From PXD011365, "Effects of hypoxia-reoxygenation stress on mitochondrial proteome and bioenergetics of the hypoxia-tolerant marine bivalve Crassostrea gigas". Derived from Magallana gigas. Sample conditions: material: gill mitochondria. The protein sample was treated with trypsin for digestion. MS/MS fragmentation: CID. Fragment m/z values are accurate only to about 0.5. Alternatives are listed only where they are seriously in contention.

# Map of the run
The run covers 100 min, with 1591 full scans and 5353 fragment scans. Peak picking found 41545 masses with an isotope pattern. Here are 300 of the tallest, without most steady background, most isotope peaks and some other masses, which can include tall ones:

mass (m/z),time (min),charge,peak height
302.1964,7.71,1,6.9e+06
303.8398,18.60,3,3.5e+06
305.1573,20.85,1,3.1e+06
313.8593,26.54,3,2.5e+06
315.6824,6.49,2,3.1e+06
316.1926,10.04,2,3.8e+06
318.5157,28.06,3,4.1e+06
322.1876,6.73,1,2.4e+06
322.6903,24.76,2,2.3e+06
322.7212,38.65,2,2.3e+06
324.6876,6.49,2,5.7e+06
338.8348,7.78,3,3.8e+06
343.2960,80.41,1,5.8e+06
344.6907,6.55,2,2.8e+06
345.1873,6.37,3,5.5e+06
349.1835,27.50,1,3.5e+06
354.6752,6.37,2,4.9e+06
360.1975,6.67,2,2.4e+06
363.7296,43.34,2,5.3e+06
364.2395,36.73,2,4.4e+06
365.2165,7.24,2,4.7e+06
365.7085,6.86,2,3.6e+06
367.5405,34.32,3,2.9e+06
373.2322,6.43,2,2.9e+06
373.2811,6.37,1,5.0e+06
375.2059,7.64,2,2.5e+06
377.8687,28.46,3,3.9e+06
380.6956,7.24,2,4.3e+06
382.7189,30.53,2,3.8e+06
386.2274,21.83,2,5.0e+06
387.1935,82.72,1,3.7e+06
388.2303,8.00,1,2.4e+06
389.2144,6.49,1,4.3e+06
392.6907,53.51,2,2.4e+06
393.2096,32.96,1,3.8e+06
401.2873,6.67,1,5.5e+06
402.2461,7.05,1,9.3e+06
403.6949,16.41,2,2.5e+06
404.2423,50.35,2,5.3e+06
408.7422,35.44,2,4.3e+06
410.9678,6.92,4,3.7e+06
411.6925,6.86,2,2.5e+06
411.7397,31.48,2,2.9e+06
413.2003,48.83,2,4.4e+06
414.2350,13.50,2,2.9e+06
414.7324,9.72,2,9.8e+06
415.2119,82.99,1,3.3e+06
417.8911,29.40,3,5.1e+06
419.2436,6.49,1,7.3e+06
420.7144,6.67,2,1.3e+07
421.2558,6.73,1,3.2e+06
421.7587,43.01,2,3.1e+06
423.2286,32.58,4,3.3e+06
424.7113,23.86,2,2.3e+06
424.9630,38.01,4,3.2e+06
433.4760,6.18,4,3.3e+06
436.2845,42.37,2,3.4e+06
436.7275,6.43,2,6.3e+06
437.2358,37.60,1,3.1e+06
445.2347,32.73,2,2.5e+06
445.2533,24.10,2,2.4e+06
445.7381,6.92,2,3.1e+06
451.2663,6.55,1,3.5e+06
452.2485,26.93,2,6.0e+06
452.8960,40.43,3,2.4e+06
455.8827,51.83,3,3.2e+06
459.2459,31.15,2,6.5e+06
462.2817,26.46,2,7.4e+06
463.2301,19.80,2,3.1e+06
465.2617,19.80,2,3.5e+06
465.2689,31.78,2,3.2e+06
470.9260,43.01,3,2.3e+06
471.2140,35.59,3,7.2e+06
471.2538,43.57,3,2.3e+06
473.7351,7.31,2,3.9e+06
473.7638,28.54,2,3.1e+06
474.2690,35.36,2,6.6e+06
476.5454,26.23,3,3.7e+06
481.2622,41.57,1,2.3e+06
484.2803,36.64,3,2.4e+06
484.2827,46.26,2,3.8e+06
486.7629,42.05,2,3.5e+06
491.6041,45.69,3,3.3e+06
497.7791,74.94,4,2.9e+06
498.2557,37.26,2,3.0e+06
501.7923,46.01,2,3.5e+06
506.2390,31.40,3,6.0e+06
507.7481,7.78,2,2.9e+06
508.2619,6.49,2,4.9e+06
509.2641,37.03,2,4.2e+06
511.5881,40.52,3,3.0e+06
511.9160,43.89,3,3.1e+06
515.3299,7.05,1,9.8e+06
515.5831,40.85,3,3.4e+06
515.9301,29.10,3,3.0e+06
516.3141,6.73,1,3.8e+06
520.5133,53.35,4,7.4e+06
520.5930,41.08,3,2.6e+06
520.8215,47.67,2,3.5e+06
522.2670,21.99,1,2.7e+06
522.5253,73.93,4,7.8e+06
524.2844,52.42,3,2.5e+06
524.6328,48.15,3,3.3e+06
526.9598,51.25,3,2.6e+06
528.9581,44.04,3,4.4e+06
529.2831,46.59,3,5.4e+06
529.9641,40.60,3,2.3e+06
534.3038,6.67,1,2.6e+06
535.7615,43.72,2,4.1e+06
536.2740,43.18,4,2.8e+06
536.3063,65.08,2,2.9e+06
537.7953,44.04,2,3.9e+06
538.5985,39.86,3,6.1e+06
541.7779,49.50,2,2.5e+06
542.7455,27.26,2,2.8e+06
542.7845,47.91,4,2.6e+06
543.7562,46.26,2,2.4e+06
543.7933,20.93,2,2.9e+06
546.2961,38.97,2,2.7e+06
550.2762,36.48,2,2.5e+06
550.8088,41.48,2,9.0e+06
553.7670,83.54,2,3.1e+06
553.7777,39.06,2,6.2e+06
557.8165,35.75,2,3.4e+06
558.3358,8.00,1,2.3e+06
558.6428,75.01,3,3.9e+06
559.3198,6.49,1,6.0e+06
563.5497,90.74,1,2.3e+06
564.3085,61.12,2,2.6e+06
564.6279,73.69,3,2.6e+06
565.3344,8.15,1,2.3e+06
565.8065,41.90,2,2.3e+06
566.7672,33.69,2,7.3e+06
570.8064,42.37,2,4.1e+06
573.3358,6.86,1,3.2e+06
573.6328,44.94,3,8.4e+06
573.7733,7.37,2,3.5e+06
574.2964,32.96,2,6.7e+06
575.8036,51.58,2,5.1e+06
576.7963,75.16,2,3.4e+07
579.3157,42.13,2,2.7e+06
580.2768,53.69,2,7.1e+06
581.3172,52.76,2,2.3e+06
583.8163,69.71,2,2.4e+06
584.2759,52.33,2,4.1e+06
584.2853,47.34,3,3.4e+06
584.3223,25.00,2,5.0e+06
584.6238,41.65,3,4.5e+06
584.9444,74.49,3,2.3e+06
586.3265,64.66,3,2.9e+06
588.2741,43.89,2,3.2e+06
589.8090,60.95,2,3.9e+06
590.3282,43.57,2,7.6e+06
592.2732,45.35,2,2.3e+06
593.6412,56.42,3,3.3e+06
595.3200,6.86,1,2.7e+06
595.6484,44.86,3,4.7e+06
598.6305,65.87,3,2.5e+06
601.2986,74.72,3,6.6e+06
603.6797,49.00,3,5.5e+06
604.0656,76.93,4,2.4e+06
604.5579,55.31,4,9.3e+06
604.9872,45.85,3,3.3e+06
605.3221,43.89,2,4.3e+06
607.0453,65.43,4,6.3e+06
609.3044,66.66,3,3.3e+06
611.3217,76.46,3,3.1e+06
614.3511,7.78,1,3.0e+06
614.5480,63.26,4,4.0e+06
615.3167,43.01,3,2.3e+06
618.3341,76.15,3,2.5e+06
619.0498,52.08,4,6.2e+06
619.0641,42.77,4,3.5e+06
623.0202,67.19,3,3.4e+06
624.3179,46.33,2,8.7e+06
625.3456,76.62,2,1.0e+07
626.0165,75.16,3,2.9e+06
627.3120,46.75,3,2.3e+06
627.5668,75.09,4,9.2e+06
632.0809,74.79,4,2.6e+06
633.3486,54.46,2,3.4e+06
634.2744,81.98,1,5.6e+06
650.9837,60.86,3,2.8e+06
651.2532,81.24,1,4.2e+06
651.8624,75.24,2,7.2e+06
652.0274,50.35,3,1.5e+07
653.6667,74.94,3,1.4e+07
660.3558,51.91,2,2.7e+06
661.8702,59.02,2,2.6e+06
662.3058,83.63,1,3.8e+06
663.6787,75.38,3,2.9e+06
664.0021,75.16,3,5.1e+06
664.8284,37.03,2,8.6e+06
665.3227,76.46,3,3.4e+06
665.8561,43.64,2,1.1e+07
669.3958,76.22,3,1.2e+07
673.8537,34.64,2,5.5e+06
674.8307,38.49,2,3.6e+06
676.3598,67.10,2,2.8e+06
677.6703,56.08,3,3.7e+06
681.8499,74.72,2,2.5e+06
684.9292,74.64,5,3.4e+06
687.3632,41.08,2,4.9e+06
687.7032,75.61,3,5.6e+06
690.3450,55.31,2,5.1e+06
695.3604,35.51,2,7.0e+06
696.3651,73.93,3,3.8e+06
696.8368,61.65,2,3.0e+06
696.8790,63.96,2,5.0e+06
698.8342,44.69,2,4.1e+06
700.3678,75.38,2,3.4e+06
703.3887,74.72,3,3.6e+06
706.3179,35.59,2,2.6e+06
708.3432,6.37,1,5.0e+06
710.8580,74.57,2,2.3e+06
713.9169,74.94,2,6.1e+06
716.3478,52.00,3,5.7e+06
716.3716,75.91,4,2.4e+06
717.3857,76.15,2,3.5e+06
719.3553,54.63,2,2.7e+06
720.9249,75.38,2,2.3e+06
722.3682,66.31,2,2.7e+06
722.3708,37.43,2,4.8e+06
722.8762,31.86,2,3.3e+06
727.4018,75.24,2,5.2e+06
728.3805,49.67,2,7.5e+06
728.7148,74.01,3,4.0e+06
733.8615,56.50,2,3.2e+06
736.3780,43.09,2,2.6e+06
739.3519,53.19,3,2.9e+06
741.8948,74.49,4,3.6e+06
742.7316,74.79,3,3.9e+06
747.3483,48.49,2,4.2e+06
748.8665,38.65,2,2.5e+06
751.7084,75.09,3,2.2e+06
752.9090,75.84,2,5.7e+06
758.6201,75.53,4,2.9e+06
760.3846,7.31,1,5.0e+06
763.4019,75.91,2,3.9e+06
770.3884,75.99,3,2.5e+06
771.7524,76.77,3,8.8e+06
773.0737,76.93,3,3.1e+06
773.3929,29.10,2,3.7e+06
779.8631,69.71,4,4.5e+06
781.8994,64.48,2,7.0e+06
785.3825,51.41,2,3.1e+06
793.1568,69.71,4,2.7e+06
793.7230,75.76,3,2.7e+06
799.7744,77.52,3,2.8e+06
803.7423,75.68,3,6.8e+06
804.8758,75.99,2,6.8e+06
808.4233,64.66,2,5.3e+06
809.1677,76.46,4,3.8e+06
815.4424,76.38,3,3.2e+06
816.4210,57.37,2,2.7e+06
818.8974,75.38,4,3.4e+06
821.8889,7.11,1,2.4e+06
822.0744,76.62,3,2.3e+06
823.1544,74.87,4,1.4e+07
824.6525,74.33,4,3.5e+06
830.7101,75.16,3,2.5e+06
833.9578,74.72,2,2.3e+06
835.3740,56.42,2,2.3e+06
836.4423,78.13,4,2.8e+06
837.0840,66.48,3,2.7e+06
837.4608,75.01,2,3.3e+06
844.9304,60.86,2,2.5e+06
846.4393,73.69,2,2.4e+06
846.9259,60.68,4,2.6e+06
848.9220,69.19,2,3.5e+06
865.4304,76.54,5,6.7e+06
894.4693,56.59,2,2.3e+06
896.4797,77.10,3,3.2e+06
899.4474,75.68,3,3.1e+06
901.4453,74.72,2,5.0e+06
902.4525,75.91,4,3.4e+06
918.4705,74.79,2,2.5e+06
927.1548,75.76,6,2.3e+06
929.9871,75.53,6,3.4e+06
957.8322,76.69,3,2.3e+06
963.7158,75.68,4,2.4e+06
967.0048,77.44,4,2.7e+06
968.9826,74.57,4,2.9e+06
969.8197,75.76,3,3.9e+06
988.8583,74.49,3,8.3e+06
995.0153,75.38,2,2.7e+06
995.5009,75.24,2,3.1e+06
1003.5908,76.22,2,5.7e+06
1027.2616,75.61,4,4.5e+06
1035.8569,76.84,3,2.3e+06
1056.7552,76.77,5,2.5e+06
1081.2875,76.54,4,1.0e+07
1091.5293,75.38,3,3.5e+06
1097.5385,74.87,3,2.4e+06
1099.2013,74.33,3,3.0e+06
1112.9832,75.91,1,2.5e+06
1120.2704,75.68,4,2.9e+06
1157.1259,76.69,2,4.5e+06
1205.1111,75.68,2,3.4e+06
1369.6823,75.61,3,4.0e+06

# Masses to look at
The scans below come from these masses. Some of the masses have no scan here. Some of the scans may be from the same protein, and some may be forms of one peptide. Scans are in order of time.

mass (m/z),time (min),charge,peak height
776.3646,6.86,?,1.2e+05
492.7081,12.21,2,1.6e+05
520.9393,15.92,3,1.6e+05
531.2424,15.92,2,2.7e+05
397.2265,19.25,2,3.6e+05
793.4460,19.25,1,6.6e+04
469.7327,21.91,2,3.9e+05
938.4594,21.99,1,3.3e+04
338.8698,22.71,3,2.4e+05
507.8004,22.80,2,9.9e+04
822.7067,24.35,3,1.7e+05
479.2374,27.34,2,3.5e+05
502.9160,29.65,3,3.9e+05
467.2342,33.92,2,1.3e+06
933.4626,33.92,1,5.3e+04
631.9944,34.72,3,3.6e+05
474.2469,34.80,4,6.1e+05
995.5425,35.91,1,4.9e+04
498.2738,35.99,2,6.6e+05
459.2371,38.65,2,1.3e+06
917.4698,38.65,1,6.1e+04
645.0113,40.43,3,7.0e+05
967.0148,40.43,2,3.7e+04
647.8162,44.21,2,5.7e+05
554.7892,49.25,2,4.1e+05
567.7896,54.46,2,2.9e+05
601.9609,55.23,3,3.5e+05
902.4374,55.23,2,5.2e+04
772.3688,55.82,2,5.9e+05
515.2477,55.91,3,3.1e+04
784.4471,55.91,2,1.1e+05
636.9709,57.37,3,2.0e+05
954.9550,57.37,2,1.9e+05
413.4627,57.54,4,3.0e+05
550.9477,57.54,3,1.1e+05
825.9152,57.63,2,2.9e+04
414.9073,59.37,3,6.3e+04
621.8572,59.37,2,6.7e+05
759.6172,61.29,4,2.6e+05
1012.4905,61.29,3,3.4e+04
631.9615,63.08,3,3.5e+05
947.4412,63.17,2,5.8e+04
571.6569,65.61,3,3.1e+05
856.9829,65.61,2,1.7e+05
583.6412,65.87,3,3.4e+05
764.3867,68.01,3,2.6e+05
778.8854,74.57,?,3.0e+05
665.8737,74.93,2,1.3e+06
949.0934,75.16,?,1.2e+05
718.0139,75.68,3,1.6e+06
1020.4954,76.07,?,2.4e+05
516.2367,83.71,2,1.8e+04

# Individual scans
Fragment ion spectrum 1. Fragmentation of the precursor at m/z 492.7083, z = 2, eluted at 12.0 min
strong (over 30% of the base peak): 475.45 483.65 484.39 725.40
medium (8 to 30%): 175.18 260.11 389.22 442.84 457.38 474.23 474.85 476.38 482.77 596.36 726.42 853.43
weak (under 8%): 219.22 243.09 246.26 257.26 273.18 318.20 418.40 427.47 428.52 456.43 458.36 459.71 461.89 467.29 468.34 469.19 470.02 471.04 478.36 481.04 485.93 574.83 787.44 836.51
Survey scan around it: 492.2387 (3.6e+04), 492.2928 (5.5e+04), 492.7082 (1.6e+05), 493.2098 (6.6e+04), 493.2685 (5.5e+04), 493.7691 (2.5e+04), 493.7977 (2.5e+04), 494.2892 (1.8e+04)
Peptide candidates:
1. MQEEYER [0.99]
Source protein: WD repeat-containing protein 65 (A0A8W8P2P1, Magallana gigas)
Peak identities:
- y1, 175.18
- b2-NH3, 243.09
- b2, 260.11
- b3, 389.22
- y6²⁺, 427.47
- y3, 467.29
- p-H2O²⁺, 483.65
- y4, 596.36
- y5, 725.40
- y5 isotope, 726.42
- y6, 853.43

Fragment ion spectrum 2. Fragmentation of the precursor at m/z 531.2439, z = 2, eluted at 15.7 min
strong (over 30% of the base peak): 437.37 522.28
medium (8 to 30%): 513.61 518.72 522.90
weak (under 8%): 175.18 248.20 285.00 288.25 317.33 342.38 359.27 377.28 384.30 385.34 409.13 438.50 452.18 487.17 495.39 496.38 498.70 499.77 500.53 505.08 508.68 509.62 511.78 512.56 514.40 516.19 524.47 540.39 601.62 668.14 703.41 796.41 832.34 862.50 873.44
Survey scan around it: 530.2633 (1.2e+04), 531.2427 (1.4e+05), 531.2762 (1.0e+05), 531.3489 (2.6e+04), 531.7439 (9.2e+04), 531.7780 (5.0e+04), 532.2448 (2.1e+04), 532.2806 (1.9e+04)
Peptide candidates:
1. QTEYYETK [0.99]
Source protein: WD repeat-containing protein 65 (A0A8W8P2P1, Magallana gigas)
Peak identities:
- y2, 248.20
- y3, 377.28
- y4, 540.39
- y5, 703.41

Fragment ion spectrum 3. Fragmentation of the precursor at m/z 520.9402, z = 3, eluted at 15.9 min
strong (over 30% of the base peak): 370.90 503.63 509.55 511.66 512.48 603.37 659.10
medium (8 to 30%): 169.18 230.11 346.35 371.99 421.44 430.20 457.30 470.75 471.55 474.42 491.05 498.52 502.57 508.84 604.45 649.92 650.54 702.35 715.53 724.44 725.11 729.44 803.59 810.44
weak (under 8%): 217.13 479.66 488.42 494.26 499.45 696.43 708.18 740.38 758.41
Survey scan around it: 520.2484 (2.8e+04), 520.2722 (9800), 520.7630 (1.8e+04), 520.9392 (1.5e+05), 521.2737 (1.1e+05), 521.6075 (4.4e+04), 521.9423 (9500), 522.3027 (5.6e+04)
Peptide candidates:
1. LMKEQQTVEQAQK [0.99]
Source protein: von Willebrand factor A domain-containing protein 3B (CGI_10014264, K1QR88, Magallana gigas)
Peak identities:
- a2, 217.13
- y3, 346.35
- b6-H2O²⁺, 370.90
- b7-H2O²⁺, 421.44
- b7²⁺, 430.20
- y4-NH3 or y8-H2O²⁺, 457.30
- y4, 474.42
- b4, 502.57
- y5, 603.37
- y5 isotope, 604.45
- y11²⁺, 659.10
- y6, 702.35
- b12²⁺, 708.18
- y12-H2O²⁺, 715.53
- y12²⁺, 724.44
- b6-H2O, 740.38
- b6, 758.41
- y7, 803.59

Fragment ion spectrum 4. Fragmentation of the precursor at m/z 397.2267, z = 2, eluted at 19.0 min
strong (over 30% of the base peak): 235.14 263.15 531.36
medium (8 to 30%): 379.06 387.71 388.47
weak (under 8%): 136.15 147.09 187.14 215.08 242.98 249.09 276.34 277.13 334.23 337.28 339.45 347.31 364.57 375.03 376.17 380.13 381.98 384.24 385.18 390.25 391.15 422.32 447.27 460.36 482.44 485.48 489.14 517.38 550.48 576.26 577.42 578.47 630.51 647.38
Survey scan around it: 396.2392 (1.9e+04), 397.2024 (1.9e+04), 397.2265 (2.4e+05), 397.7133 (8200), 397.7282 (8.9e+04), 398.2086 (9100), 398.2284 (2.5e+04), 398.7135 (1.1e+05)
Peptide candidates:
1. YVAIAEK [0.95]
Source protein: WD repeat-containing protein 65 (A0A8W8P2P1, Magallana gigas)
Peak identities:
- y1, 147.09
- a2, 235.14
- b2, 263.15
- b3, 334.23
- y3, 347.31
- b4, 447.27
- y4, 460.36
- y5, 531.36
- y6, 630.51
- b6, 647.38

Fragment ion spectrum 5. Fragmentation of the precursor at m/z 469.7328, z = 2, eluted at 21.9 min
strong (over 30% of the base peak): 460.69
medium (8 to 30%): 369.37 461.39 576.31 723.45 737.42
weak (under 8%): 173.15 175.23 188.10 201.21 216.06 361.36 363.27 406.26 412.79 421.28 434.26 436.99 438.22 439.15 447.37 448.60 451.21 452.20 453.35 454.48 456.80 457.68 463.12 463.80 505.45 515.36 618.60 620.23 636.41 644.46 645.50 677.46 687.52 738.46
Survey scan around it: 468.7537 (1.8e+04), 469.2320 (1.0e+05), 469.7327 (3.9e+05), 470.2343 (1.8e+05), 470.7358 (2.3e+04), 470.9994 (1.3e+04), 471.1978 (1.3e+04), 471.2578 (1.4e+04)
Peptide candidates:
1. NTFAVGSDK [0.99]
Source protein: WD repeat-containing protein 65 (A0A8W8P2P1, Magallana gigas)
Peak identities:
- b2, 216.06
- b3, 363.27
- b4, 434.26
- p-H2O²⁺, 460.69
- y6, 576.31
- y7, 723.45

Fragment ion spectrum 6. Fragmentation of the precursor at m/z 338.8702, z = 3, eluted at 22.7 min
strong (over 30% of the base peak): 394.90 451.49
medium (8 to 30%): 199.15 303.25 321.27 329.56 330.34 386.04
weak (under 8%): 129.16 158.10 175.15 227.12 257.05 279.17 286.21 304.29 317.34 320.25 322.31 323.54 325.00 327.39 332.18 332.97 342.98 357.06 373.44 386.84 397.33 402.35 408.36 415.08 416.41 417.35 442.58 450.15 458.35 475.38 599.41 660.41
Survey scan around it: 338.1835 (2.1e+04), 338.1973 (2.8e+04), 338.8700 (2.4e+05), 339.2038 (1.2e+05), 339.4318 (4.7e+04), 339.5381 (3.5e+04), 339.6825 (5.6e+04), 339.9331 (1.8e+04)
Peptide candidates:
1. LIKDEIQR [0.99]
Source protein: von Willebrand factor A domain-containing protein 3B (CGI_10006704, K1PF07, Magallana gigas)
Peak identities:
- y1, 175.15
- a2, 199.15
- y2-NH3, 286.21
- y2, 303.25
- a3, 327.39
- y6-H2O²⁺, 386.04
- y6²⁺, 394.90
- y3, 416.41
- y3 isotope, 417.35
- y7²⁺, 451.49
- b5, 599.41
- y5, 660.41

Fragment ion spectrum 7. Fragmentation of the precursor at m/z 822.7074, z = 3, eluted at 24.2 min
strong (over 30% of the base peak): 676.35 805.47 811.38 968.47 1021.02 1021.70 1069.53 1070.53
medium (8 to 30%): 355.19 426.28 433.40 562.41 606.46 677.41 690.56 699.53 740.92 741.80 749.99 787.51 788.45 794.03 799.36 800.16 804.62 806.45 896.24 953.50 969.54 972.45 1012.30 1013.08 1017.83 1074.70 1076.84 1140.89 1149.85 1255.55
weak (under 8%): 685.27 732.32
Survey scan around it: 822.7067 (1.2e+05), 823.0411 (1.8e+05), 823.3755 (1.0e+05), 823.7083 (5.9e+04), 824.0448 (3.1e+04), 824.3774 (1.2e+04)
Peptide candidates:
1. APEQPSSQKEESVTYENENSGR [0.99]
Source protein: V-SNARE coiled-coil homology domain-containing protein (A0A8W8MY86, Magallana gigas)
Peak identities:
- b4, 426.28
- y4, 433.40
- y5, 562.41
- b11²⁺, 606.46
- y6, 676.35
- y6 isotope, 677.41
- b13-H2O²⁺, 690.56
- b13²⁺, 699.53
- b14-H2O²⁺, 740.92
- b14²⁺, 749.99
- y21³⁺, 799.36
- y7, 805.47
- y7 isotope, 806.45
- b16²⁺, 896.24
- b9, 953.50
- y8, 968.47
- y8 isotope, 969.54
- y17²⁺, 972.45
- b18²⁺, 1017.83
- y18²⁺, 1021.02
- y9, 1069.53
- y9 isotope, 1070.53
- b19²⁺, 1074.70
- y20²⁺, 1149.85
- y11, 1255.55

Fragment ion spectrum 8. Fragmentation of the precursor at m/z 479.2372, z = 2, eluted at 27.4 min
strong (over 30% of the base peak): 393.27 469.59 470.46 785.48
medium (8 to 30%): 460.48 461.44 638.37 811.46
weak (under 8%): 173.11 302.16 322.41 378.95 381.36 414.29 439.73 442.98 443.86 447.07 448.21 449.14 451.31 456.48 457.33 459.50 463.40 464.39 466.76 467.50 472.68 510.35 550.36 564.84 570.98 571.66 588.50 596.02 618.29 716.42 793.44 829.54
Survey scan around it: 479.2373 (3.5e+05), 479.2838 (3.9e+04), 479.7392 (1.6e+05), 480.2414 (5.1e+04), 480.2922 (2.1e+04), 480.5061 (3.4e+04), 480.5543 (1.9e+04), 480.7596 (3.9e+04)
Peptide candidates:
1. ATFQEYAK [0.99]
Source protein: Annexin (A0A8W8NM74, Magallana gigas)
Peak identities:
- b2, 173.11
- b3-H2O, 302.16
- y3, 381.36
- y6²⁺, 393.27
- y7²⁺, 443.86
- b4, 448.21
- p-H2O²⁺, 470.46
- y4, 510.35
- y5, 638.37
- y6, 785.48
- b7-H2O, 793.44
- b7, 811.46

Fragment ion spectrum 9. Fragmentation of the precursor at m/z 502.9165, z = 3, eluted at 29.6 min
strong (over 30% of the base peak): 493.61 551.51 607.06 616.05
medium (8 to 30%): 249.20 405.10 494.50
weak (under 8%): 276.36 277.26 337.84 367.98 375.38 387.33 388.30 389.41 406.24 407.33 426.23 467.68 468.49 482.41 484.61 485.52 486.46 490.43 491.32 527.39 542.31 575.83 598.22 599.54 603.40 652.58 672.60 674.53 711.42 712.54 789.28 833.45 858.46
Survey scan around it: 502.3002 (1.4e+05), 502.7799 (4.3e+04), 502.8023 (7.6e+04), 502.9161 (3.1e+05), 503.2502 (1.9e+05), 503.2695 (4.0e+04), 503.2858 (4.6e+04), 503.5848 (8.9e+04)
Peptide candidates:
1. YLEPSKDFTHNR [0.99]
Source protein: Uncharacterized protein (A0A8W8IAP3, Magallana gigas)
Peak identities:
- a2, 249.20
- b2, 277.26
- y5²⁺, 337.84
- y10-H2O³⁺, 405.10
- y3, 426.23
- y9²⁺, 551.51
- y10-H2O²⁺, 607.06
- y10²⁺, 616.05
- y11²⁺, 672.60
- y5, 674.53
- y6, 789.28

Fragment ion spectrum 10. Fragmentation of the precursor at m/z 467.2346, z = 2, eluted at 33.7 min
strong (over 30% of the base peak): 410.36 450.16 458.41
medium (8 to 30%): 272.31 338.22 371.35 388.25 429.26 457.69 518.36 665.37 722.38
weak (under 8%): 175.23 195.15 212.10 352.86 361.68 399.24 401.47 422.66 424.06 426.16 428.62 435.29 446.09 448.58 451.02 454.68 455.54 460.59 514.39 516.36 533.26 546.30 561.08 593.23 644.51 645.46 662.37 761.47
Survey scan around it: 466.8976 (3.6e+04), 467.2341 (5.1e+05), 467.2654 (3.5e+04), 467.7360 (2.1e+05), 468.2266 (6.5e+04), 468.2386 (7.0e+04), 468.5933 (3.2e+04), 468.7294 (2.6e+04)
Peptide candidates:
1. NPGFM(+15.99)VPR [0.99]
Source protein: Uncharacterized protein (A0A8W8IAP3, Magallana gigas)
Peak identities:
- y1, 175.23
- b2-NH3, 195.15
- b2, 212.10
- y2, 272.31
- y3, 371.35
- a4, 388.25
- b4-NH3, 399.24
- y7²⁺, 410.36
- p-H2O²⁺, 458.41
- y4, 518.36
- b5-NH3, 546.30
- b6, 662.37
- y5, 665.37
- y6, 722.38

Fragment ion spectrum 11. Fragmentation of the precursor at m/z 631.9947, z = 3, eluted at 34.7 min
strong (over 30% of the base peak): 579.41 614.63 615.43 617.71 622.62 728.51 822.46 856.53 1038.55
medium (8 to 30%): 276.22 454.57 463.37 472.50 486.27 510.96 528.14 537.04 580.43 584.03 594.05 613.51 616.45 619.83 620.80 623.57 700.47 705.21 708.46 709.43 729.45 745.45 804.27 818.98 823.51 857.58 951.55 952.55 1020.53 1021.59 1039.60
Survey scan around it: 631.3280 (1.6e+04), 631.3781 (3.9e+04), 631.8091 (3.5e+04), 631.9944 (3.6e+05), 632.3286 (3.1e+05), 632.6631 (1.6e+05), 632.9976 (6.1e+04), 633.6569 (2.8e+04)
Peptide candidates:
1. TRVEELKSENEYQLR [0.99]
Source protein: WD repeat-containing protein 65 (A0A8W8P2P1, Magallana gigas)
Peak identities:
- b8-H2O²⁺, 463.37
- b8²⁺, 472.50
- b4, 486.27
- y8-H2O²⁺, 510.96
- b9²⁺, 537.04
- y4, 579.41
- y4 isotope, 580.43
- y9²⁺, 584.03
- b10²⁺, 594.05
- b5, 615.43
- b5 isotope, 616.45
- a6, 700.47
- y11²⁺, 705.21
- y5, 708.46
- y5 isotope, 709.43
- b6, 728.51
- b6 isotope, 729.45
- b13²⁺, 804.27
- y13²⁺, 818.98
- y6, 822.46
- y6 isotope, 823.51
- b7, 856.53
- b7 isotope, 857.58
- y7, 951.55
- y7 isotope, 952.55
- y8-H2O, 1020.53
- y8, 1038.55
- y8 isotope, 1039.60

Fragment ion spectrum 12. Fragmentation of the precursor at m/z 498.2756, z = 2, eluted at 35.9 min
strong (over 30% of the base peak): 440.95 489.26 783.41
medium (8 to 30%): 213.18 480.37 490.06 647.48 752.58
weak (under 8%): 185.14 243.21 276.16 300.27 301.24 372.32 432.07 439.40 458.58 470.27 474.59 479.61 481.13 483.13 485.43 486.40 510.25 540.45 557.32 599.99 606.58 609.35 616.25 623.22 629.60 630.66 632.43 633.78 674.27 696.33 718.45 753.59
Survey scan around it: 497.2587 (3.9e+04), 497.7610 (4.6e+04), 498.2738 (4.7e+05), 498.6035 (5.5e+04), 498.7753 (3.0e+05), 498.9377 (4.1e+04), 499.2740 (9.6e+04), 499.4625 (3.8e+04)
Peptide candidates:
1. VLSSSEFVK [0.95]
Source protein: WD repeat-containing protein 65 (A0A8W8P2P1, Magallana gigas)
Peak identities:
- a2, 185.14
- b2, 213.18
- b3, 300.27
- p-H2O²⁺, 489.26
- y5, 609.35
- y6, 696.33
- y7, 783.41

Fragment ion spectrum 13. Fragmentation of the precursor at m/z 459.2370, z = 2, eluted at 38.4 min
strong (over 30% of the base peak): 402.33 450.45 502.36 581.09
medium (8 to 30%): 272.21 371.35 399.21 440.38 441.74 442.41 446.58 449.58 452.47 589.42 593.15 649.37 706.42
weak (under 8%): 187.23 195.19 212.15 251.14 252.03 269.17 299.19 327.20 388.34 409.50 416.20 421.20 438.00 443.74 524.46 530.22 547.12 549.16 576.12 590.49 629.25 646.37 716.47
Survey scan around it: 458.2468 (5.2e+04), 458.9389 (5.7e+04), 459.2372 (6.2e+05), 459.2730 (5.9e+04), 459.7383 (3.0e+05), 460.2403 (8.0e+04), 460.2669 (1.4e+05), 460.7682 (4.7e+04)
Relative to scan 10, this peptide measures about 16.00 Da lighter. Shared peaks include scan 10's b2, y2 and y3. Shifted by that mass, divided by the ion's charge: scan 10's b6 to 646.37, y4 to 502.36, y5 to 649.37, y6 to 706.42, y7²⁺ to 402.33.
Peptide candidates:
1. NPGFMVPR [0.99]
Source protein: Uncharacterized protein (A0A8W8IAP3, Magallana gigas)
Peak identities:
- b2-NH3, 195.19
- b2, 212.15
- b3-H2O, 251.14
- b3, 269.17
- y2, 272.21
- y3, 371.35
- b4-NH3, 399.21
- y7²⁺, 402.33
- b4, 416.20
- p-H2O²⁺, 450.45
- y4, 502.36
- b5-NH3, 530.22
- b6-NH3, 629.25
- b6, 646.37
- y5, 649.37
- y6, 706.42

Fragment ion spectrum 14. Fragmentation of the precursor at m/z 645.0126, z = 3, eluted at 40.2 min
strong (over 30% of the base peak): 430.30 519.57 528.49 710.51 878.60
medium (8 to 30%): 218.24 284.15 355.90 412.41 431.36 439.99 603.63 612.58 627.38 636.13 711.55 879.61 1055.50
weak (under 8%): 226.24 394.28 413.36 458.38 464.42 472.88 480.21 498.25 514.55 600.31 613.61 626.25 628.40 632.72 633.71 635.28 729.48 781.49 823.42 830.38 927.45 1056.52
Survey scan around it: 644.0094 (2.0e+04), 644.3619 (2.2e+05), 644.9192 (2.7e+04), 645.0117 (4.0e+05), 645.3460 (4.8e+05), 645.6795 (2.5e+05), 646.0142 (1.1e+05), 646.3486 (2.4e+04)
Peptide candidates:
1. TPKPPEGGYQPAPPVEIR [0.90]
Source protein: von Willebrand factor A domain-containing protein 3B (CGI_10014264, K1QR88, Magallana gigas)
Peak identities:
- y6²⁺, 355.90
- y8²⁺, 439.99
- b9²⁺, 464.42
- b10-H2O²⁺, 519.57
- b10²⁺, 528.49
- b12-H2O²⁺, 603.63
- b12²⁺, 612.58
- y6, 710.51
- y6 isotope, 711.55
- y7, 781.49
- b16²⁺, 823.42
- y8, 878.60
- y8 isotope, 879.61
- b9, 927.45
- b10, 1055.50
- b10 isotope, 1056.52

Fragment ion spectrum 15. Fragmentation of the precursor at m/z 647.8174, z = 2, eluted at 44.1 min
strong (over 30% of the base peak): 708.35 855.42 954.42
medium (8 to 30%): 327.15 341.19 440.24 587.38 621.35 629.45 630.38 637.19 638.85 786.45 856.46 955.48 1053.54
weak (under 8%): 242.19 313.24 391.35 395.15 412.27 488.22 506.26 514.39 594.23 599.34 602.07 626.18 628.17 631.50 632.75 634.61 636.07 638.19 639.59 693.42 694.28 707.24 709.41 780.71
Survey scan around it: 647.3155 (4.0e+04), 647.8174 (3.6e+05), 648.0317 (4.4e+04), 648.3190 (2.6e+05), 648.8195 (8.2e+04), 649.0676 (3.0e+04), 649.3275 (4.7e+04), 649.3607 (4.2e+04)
Peptide candidates:
1. IGAVVFSDDSER [0.99]
Source protein: Collagen alpha-6(VI) chain (CGI_10022004, K1Q9Z2, Magallana gigas)
Peak identities:
- b3, 242.19
- a4, 313.24
- b4, 341.19
- y3, 391.35
- a5, 412.27
- b5, 440.24
- y4-H2O, 488.22
- y4, 506.26
- b6, 587.38
- y5, 621.35
- p-H2O²⁺, 638.85
- y6, 708.35
- y6 isotope, 709.41
- y7, 855.42
- y7 isotope, 856.46
- y8, 954.42
- y8 isotope, 955.48
- y9, 1053.54

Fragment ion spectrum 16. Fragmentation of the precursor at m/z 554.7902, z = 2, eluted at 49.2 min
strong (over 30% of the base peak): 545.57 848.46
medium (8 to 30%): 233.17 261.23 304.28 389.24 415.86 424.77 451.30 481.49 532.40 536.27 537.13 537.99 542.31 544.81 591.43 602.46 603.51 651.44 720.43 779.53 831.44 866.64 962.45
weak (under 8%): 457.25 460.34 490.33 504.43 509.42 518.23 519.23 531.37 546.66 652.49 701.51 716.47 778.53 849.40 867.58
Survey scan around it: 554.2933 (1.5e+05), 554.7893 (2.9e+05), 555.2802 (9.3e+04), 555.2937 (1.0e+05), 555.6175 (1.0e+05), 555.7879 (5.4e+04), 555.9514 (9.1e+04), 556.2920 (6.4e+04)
Peptide candidates:
1. FIQEMEALK [0.99]
Source protein: WD repeat-containing protein 65 (A0A8W8P2P1, Magallana gigas)
Peak identities:
- a2, 233.17
- b2, 261.23
- b3, 389.24
- y7-H2O²⁺, 415.86
- y7²⁺, 424.77
- y4, 460.34
- y8²⁺, 481.49
- a4, 490.33
- b4, 518.23
- p-H2O²⁺, 545.57
- y5, 591.43
- y6, 720.43
- b6, 778.53
- b7-H2O or y7-NH3, 831.44
- y7, 848.46
- b7, 849.40
- b8, 962.45

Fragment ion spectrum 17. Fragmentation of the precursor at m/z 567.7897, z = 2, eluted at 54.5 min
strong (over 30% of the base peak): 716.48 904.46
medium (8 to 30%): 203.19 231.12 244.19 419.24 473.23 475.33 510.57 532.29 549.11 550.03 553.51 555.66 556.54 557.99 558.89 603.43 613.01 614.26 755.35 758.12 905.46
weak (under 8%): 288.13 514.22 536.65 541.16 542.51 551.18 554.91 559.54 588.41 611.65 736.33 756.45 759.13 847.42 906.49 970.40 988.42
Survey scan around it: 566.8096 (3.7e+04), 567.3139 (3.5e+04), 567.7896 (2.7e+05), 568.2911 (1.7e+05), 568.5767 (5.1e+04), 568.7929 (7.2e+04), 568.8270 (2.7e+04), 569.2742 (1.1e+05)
Peptide candidates:
1. TEGMIEDLVK [0.99]
Source protein: Armadillo repeat-containing protein 4 (A0A8W8L239, Magallana gigas)
Peak identities:
- a2, 203.19
- b2, 231.12
- b3, 288.13
- b4, 419.24
- b5-H2O, 514.22
- b5, 532.29
- p-H2O²⁺, 558.89
- y5, 603.43
- y6, 716.48
- y7, 847.42
- y8, 904.46
- y8 isotope, 905.46
- b9-H2O, 970.40
- b9, 988.42

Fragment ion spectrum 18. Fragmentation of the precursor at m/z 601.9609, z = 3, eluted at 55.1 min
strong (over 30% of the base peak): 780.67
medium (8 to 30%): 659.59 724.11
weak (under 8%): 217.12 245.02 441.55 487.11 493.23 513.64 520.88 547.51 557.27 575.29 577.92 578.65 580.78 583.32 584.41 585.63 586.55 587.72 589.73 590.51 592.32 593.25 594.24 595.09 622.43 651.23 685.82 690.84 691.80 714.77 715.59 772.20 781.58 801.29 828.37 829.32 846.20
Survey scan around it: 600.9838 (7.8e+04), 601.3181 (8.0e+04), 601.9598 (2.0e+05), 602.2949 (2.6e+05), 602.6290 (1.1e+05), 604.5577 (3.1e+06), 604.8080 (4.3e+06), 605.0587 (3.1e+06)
Peptide candidates:
1. LMLEYEKFQEMQSK [0.99]
Source protein: WD repeat-containing protein 65 (A0A8W8P2P1, Magallana gigas)
Peak identities:
- b2, 245.02
- y9²⁺, 577.92
- y10²⁺, 659.59
- y11²⁺, 724.11
- y12²⁺, 780.67
- y13²⁺, 846.20

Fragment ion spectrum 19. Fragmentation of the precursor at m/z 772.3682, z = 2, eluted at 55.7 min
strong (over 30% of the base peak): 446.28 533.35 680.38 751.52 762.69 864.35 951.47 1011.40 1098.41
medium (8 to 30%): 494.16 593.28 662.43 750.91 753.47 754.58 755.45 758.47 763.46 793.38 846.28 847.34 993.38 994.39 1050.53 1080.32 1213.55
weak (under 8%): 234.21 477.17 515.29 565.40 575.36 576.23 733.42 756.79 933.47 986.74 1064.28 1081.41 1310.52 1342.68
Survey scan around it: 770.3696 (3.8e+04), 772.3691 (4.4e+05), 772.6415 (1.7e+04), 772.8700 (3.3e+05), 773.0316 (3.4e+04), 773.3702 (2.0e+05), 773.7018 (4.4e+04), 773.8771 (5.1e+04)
Peptide candidates:
1. SNEYVSLAFSPDSK [0.99]
Source protein: WD repeat-containing protein 65 (A0A8W8P2P1, Magallana gigas)
Peak identities:
- y2, 234.21
- y4, 446.28
- b4-NH3, 477.17
- b4, 494.16
- y5-H2O, 515.29
- y5, 533.35
- a5, 565.40
- b5-H2O, 575.36
- b5, 593.28
- b6-H2O or y6-H2O, 662.43
- y6 or b6, 680.38
- y7-H2O, 733.42
- y7, 751.52
- b7, 793.38
- b8-H2O or y8-H2O, 846.28
- y8 or b8, 864.35
- y9-H2O, 933.47
- y9, 951.47
- b9-H2O, 993.38
- b9, 1011.40
- y10, 1050.53
- b10-H2O, 1080.32
- b10, 1098.41
- y11, 1213.55
- b12, 1310.52
- y12, 1342.68

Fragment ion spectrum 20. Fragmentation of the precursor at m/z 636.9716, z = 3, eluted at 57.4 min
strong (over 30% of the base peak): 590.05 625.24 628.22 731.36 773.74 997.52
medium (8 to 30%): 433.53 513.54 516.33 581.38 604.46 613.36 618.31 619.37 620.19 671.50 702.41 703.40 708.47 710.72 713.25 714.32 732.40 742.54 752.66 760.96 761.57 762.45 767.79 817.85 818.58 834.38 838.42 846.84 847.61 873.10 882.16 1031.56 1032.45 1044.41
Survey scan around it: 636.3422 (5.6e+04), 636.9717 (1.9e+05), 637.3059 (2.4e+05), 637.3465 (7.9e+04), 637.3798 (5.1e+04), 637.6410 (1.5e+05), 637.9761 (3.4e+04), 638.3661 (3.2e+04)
Peptide candidates:
1. SETNADLPSEYWQIQK [0.90]
Source protein: Armadillo repeat-containing protein 4 (A0A8W8L239, Magallana gigas)
Peak identities:
- y6²⁺, 433.53
- y4, 516.33
- y9²⁺, 590.05
- b11²⁺, 604.46
- b6, 618.31
- y5, 702.41
- b7-H2O, 713.25
- b7-H2O isotope, 714.32
- b7, 731.36
- b7 isotope, 732.40
- b13²⁺, 761.57
- b14²⁺, 817.85
- y14²⁺, 846.84
- b15-H2O²⁺, 873.10
- b15²⁺, 882.16
- b10, 1044.41

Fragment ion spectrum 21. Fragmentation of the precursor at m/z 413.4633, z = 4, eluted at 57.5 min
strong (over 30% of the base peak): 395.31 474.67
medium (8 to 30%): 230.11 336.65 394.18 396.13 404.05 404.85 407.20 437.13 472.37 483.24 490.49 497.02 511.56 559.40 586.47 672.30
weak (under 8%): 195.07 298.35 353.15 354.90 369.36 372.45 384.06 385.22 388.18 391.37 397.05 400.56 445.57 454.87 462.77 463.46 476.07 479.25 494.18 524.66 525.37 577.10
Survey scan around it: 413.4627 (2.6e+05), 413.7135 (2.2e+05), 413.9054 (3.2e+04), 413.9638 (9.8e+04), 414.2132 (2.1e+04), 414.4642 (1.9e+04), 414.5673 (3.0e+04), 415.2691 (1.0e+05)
Peptide candidates:
1. TQIHDLEAALGMHSK [0.99]
Source protein: WD repeat-containing protein 65 (A0A8W8P2P1, Magallana gigas)
Peak identities:
- b2, 230.11
- y6²⁺, 336.65
- y7²⁺, 372.45
- y12³⁺, 437.13
- b8²⁺, 454.87
- y9²⁺, 472.37
- y13³⁺, 474.67
- b9²⁺, 490.49
- y5, 559.40
- y11²⁺, 586.47
- y6, 672.30

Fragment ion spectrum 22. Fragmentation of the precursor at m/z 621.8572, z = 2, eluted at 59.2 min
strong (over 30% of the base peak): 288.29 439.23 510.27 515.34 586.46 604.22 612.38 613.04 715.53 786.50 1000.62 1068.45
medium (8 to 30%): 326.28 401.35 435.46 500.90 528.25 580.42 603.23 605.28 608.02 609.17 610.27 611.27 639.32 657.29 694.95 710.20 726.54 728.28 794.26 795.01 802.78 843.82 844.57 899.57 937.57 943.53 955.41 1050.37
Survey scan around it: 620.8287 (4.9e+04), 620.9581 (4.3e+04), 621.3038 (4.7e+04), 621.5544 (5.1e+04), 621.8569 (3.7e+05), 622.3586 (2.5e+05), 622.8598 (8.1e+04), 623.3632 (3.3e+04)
Peptide candidates:
1. EITLAEANILR [0.99]
Source protein: WD repeat-containing protein 65 (A0A8W8P2P1, Magallana gigas)
Peak identities:
- y2, 288.29
- b3-H2O, 326.28
- y3, 401.35
- b4-H2O, 439.23
- y9²⁺, 500.90
- b5-H2O, 510.27
- y4, 515.34
- b5, 528.25
- y5, 586.46
- p-H2O²⁺, 612.38
- b6-H2O, 639.32
- b6, 657.29
- y6, 715.53
- b7, 728.28
- y7, 786.50
- y8, 899.57
- b9-H2O, 937.57
- b9, 955.41
- y9, 1000.62

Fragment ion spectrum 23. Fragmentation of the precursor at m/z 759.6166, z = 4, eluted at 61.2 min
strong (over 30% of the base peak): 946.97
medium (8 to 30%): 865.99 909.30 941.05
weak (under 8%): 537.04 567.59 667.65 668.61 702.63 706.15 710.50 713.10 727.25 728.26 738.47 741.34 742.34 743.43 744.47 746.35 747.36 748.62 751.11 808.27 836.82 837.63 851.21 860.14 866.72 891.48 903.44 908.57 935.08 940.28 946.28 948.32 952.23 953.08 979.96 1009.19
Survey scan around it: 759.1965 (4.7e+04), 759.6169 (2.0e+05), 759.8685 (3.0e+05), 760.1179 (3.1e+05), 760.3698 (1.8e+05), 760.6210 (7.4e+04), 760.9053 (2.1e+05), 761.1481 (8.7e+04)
Peptide candidates:
1. VVLESSKEFNSDYINANYIENMDGKR [0.90]
Source protein: protein-tyrosine-phosphatase (A0A8W8P535, Magallana gigas)
Peak identities:
- y22³⁺, 865.99
- y15²⁺, 908.57
- y17²⁺, 1009.19

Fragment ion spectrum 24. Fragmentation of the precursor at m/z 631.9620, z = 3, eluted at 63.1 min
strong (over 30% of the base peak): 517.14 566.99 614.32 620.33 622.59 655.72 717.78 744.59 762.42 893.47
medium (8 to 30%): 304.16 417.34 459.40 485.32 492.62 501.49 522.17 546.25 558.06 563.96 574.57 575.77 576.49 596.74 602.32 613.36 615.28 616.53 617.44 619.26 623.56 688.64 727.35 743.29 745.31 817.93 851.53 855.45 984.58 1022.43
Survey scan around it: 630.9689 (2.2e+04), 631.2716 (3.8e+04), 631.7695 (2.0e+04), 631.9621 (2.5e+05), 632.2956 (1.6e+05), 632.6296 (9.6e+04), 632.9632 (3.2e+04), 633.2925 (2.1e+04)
Peptide candidates:
1. QMKDQIQEMESELER [0.99]
Source protein: WD repeat-containing protein 65 (A0A8W8P2P1, Magallana gigas)
Peak identities:
- y2, 304.16
- y3, 417.34
- b4-H2O, 485.32
- b8²⁺, 501.49
- y4, 546.25
- b9²⁺, 566.99
- b5-H2O, 613.36
- b5-NH3, 614.32
- b5-NH3 isotope, 615.28
- b10-H2O²⁺, 622.59
- b6-NH3, 727.35
- b6, 744.59
- y6, 762.42
- y13²⁺, 817.93
- b14-H2O²⁺, 851.53
- y7, 893.47
- y8, 1022.43

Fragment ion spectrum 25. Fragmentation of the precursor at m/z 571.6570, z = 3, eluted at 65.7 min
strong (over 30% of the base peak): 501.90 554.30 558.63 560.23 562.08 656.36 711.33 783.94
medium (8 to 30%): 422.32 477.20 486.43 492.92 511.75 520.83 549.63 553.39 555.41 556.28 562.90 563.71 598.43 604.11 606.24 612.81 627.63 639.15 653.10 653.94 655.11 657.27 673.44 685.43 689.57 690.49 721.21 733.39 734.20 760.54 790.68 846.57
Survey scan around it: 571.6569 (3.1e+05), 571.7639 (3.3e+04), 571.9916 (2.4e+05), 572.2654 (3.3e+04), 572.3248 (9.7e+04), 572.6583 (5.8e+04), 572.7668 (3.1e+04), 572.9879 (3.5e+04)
Peptide candidates:
1. LDQQLLNQSIAQITK [0.90]
Source protein: Armadillo repeat-containing protein 4 (A0A8W8L239, Magallana gigas)
Peak identities:
- b8²⁺, 477.20
- y9²⁺, 501.90
- b9²⁺, 520.83
- y10²⁺, 558.63
- y5, 560.23
- b5, 598.43
- b11²⁺, 612.81
- y6, 673.44
- b6, 711.33
- b13²⁺, 733.39
- y7, 760.54
- b14²⁺, 783.94

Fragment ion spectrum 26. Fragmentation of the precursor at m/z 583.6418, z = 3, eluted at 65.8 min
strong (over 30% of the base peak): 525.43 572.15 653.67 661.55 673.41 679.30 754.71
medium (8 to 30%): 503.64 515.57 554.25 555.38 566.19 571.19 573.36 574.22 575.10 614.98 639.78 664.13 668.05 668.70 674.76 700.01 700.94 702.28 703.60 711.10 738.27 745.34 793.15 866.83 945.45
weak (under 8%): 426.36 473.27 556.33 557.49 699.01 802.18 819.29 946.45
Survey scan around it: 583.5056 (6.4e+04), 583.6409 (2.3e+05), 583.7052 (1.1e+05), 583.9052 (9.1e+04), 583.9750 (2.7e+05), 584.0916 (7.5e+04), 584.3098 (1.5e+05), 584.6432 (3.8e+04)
Peptide candidates:
1. QLSDEFNELTSLKPK [0.99]
Source protein: protein-tyrosine-phosphatase (A0A8W8P535, Magallana gigas)
Peak identities:
- b4-H2O, 426.36
- b8-H2O²⁺, 473.27
- y9²⁺, 515.57
- y5-H2O, 554.25
- y5-H2O isotope, 555.38
- y5, 572.15
- y11²⁺, 653.67
- y6, 673.41
- y12²⁺, 711.10
- y13²⁺, 754.71

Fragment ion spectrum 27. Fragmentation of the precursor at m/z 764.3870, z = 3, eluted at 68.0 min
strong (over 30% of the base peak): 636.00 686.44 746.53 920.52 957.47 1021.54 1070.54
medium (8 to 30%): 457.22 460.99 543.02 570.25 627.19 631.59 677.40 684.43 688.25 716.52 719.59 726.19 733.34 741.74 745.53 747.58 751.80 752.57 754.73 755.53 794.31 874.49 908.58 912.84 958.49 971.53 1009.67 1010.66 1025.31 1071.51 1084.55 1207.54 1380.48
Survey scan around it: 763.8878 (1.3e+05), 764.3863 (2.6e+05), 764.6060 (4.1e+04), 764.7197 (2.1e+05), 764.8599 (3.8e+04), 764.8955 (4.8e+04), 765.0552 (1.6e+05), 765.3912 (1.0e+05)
Peptide candidates:
1. TEKVPMDVAIWTPEQVYER [0.90]
Source protein: von Willebrand factor A domain-containing protein 3B (CGI_10014264, K1QR88, Magallana gigas)
Peak identities:
- y7²⁺, 460.99
- b10²⁺, 543.02
- b11²⁺, 636.00
- y5-NH3 or b12-H2O²⁺, 677.40
- b6 or b12²⁺, 686.44
- y15-H2O²⁺, 908.58
- y7, 920.52
- b9, 971.53
- y8, 1021.54
- b10, 1084.55
- y9, 1207.54

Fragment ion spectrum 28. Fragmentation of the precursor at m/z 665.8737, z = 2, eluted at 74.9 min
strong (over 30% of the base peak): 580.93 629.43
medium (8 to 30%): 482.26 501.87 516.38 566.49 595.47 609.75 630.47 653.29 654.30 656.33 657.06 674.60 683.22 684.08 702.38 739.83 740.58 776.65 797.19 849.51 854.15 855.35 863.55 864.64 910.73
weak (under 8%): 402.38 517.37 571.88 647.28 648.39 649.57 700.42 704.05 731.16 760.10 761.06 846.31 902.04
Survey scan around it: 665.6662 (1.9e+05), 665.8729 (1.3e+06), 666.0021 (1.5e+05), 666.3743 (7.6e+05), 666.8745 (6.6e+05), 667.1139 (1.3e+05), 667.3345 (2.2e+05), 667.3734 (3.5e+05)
Peptide candidates:
1. GIPTIFGEVLER [0.90]
Source protein: von Willebrand factor A domain-containing protein 3B (CGI_10014264, K1QR88, Magallana gigas)
Peak identities:
- b5, 482.26
- y4, 516.38
- y4 isotope, 517.37
- y10-H2O²⁺, 571.88
- y10²⁺, 580.93
- b6, 629.43
- b6 isotope, 630.47
- p-H2O²⁺, 657.06
- y6, 702.38
- y7, 849.51

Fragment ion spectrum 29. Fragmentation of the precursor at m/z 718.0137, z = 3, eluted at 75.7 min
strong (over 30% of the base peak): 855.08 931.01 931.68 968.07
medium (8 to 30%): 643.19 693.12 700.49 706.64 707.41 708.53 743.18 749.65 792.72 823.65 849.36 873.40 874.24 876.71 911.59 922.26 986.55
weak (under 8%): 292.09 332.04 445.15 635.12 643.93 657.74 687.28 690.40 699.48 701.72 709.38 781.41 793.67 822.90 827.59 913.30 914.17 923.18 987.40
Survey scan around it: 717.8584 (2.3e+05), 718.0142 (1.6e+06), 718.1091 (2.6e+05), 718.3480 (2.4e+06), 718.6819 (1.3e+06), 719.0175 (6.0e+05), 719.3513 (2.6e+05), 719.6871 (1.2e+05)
Peptide candidates:
1. YQDTFIFDIIDYEDAKR [0.90]
Source protein: von Willebrand factor A domain-containing protein 3B (CGI_10014264, K1QR88, Magallana gigas)
Peak identities:
- b2, 292.09
- y11²⁺, 693.12
- y12²⁺, 749.65
- y6, 781.41
- y13²⁺, 822.90
- y14²⁺, 873.40
- y15²⁺, 931.01

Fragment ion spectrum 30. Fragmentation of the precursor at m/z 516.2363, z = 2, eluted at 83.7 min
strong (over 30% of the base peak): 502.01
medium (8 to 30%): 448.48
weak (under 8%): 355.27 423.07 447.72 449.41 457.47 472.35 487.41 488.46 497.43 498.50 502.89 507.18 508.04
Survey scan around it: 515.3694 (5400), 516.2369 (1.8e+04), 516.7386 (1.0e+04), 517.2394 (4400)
Peptide candidates: no confident match

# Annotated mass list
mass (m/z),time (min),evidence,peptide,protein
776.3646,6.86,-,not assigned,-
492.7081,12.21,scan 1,MQEEYER,WD repeat-containing protein 65 (A0A8W8P2P1)
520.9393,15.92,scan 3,LMKEQQTVEQAQK,von Willebrand factor A domain-containing protein 3B (K1QR88)
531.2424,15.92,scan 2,QTEYYETK,WD repeat-containing protein 65 (A0A8W8P2P1)
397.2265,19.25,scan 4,YVAIAEK,WD repeat-containing protein 65 (A0A8W8P2P1)
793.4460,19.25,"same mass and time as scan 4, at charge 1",YVAIAEK,WD repeat-containing protein 65 (A0A8W8P2P1)
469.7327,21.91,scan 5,NTFAVGSDK,WD repeat-containing protein 65 (A0A8W8P2P1)
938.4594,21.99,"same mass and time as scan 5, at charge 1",NTFAVGSDK,WD repeat-containing protein 65 (A0A8W8P2P1)
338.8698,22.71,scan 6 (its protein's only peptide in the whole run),LIKDEIQR,von Willebrand factor A domain-containing protein 3B (K1PF07) (rests on one peptide)
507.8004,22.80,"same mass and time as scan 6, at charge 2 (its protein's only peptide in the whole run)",LIKDEIQR,von Willebrand factor A domain-containing protein 3B (K1PF07) (rests on one peptide)
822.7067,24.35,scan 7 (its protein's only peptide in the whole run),APEQPSSQKEESVTYENENSGR,V-SNARE coiled-coil homology domain-containing protein (A0A8W8MY86) (rests on one peptide)
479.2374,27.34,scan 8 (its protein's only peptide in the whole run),ATFQEYAK,Annexin (A0A8W8NM74) (rests on one peptide)
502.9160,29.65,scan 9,YLEPSKDFTHNR,Uncharacterized protein (A0A8W8IAP3)
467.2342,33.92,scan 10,NPGFM(+15.99)VPR,Uncharacterized protein (A0A8W8IAP3)
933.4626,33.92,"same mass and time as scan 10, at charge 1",NPGFM(+15.99)VPR,Uncharacterized protein (A0A8W8IAP3)
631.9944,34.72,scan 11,TRVEELKSENEYQLR,WD repeat-containing protein 65 (A0A8W8P2P1)
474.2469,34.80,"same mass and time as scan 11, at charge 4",TRVEELKSENEYQLR,WD repeat-containing protein 65 (A0A8W8P2P1)
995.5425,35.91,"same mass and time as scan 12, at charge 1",VLSSSEFVK,WD repeat-containing protein 65 (A0A8W8P2P1)
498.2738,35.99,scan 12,VLSSSEFVK,WD repeat-containing protein 65 (A0A8W8P2P1)
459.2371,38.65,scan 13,NPGFMVPR,Uncharacterized protein (A0A8W8IAP3)
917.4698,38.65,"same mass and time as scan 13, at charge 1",NPGFMVPR,Uncharacterized protein (A0A8W8IAP3)
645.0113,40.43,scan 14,TPKPPEGGYQPAPPVEIR,von Willebrand factor A domain-containing protein 3B (K1QR88)
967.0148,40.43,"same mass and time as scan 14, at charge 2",TPKPPEGGYQPAPPVEIR,von Willebrand factor A domain-containing protein 3B (K1QR88)
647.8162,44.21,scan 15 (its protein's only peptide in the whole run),IGAVVFSDDSER,Collagen alpha-6(VI) chain (K1Q9Z2) (rests on one peptide)
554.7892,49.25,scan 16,FIQEMEALK,WD repeat-containing protein 65 (A0A8W8P2P1)
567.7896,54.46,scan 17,TEGMIEDLVK,Armadillo repeat-containing protein 4 (A0A8W8L239)
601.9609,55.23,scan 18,LMLEYEKFQEMQSK,WD repeat-containing protein 65 (A0A8W8P2P1)
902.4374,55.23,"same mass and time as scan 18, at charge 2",LMLEYEKFQEMQSK,WD repeat-containing protein 65 (A0A8W8P2P1)
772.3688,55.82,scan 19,SNEYVSLAFSPDSK,WD repeat-containing protein 65 (A0A8W8P2P1)
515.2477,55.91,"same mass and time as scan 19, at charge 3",SNEYVSLAFSPDSK,WD repeat-containing protein 65 (A0A8W8P2P1)
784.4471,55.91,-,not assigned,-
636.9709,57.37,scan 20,SETNADLPSEYWQIQK,Armadillo repeat-containing protein 4 (A0A8W8L239)
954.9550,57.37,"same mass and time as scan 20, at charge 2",SETNADLPSEYWQIQK,Armadillo repeat-containing protein 4 (A0A8W8L239)
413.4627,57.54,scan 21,TQIHDLEAALGMHSK,WD repeat-containing protein 65 (A0A8W8P2P1)
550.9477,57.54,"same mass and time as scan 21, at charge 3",TQIHDLEAALGMHSK,WD repeat-containing protein 65 (A0A8W8P2P1)
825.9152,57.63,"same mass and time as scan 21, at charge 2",TQIHDLEAALGMHSK,WD repeat-containing protein 65 (A0A8W8P2P1)
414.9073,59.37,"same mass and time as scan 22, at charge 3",EITLAEANILR,WD repeat-containing protein 65 (A0A8W8P2P1)
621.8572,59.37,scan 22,EITLAEANILR,WD repeat-containing protein 65 (A0A8W8P2P1)
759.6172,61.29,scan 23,VVLESSKEFNSDYINANYIENMDGKR,protein-tyrosine-phosphatase (A0A8W8P535)
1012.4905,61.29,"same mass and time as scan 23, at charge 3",VVLESSKEFNSDYINANYIENMDGKR,protein-tyrosine-phosphatase (A0A8W8P535)
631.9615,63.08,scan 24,QMKDQIQEMESELER,WD repeat-containing protein 65 (A0A8W8P2P1)
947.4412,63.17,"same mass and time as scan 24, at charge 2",QMKDQIQEMESELER,WD repeat-containing protein 65 (A0A8W8P2P1)
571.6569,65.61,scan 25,LDQQLLNQSIAQITK,Armadillo repeat-containing protein 4 (A0A8W8L239)
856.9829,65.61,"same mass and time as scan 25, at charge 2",LDQQLLNQSIAQITK,Armadillo repeat-containing protein 4 (A0A8W8L239)
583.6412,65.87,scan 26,QLSDEFNELTSLKPK,protein-tyrosine-phosphatase (A0A8W8P535)
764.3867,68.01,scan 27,TEKVPMDVAIWTPEQVYER,von Willebrand factor A domain-containing protein 3B (K1QR88)
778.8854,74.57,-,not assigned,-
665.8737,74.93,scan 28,GIPTIFGEVLER,von Willebrand factor A domain-containing protein 3B (K1QR88)
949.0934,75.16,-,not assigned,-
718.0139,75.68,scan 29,YQDTFIFDIIDYEDAKR,von Willebrand factor A domain-containing protein 3B (K1QR88)
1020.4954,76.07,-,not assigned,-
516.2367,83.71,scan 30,not assigned,-

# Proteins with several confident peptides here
- Scans 1, 2, 4, 5, 11, 12, 16, 18, 19, 21, 22 and 24: 12 peptides of WD repeat-containing protein 65 (A0A8W8P2P1, Magallana gigas). These scans cover residues 71-77, 96-118, 544-552, 556-566, 684-698, 715-723, 766-779, 783-789, 805-812, 974-988 and 1133-1147 of its 1219 residues.
- Scans 3, 14, 27, 28 and 29: 5 peptides of von Willebrand factor A domain-containing protein 3B (CGI_10014264, K1QR88, Magallana gigas). These scans cover residues 42-53, 385-401, 452-470, 956-973 and 1035-1047 of its 1178 residues.
- Scans 9, 10 and 13: 2 peptides of Uncharacterized protein (A0A8W8IAP3, Magallana gigas). These scans cover residues 26-33 and 53-64 of its 100 residues.
- Scans 17, 20 and 25: 3 peptides of Armadillo repeat-containing protein 4 (A0A8W8L239, Magallana gigas). These scans cover residues 209-223, 467-482 and 693-702 of its 1066 residues.
- Scans 23 and 26: 2 peptides of protein-tyrosine-phosphatase (A0A8W8P535, Magallana gigas). These scans cover residues 423-448 and 665-679 of its 933 residues.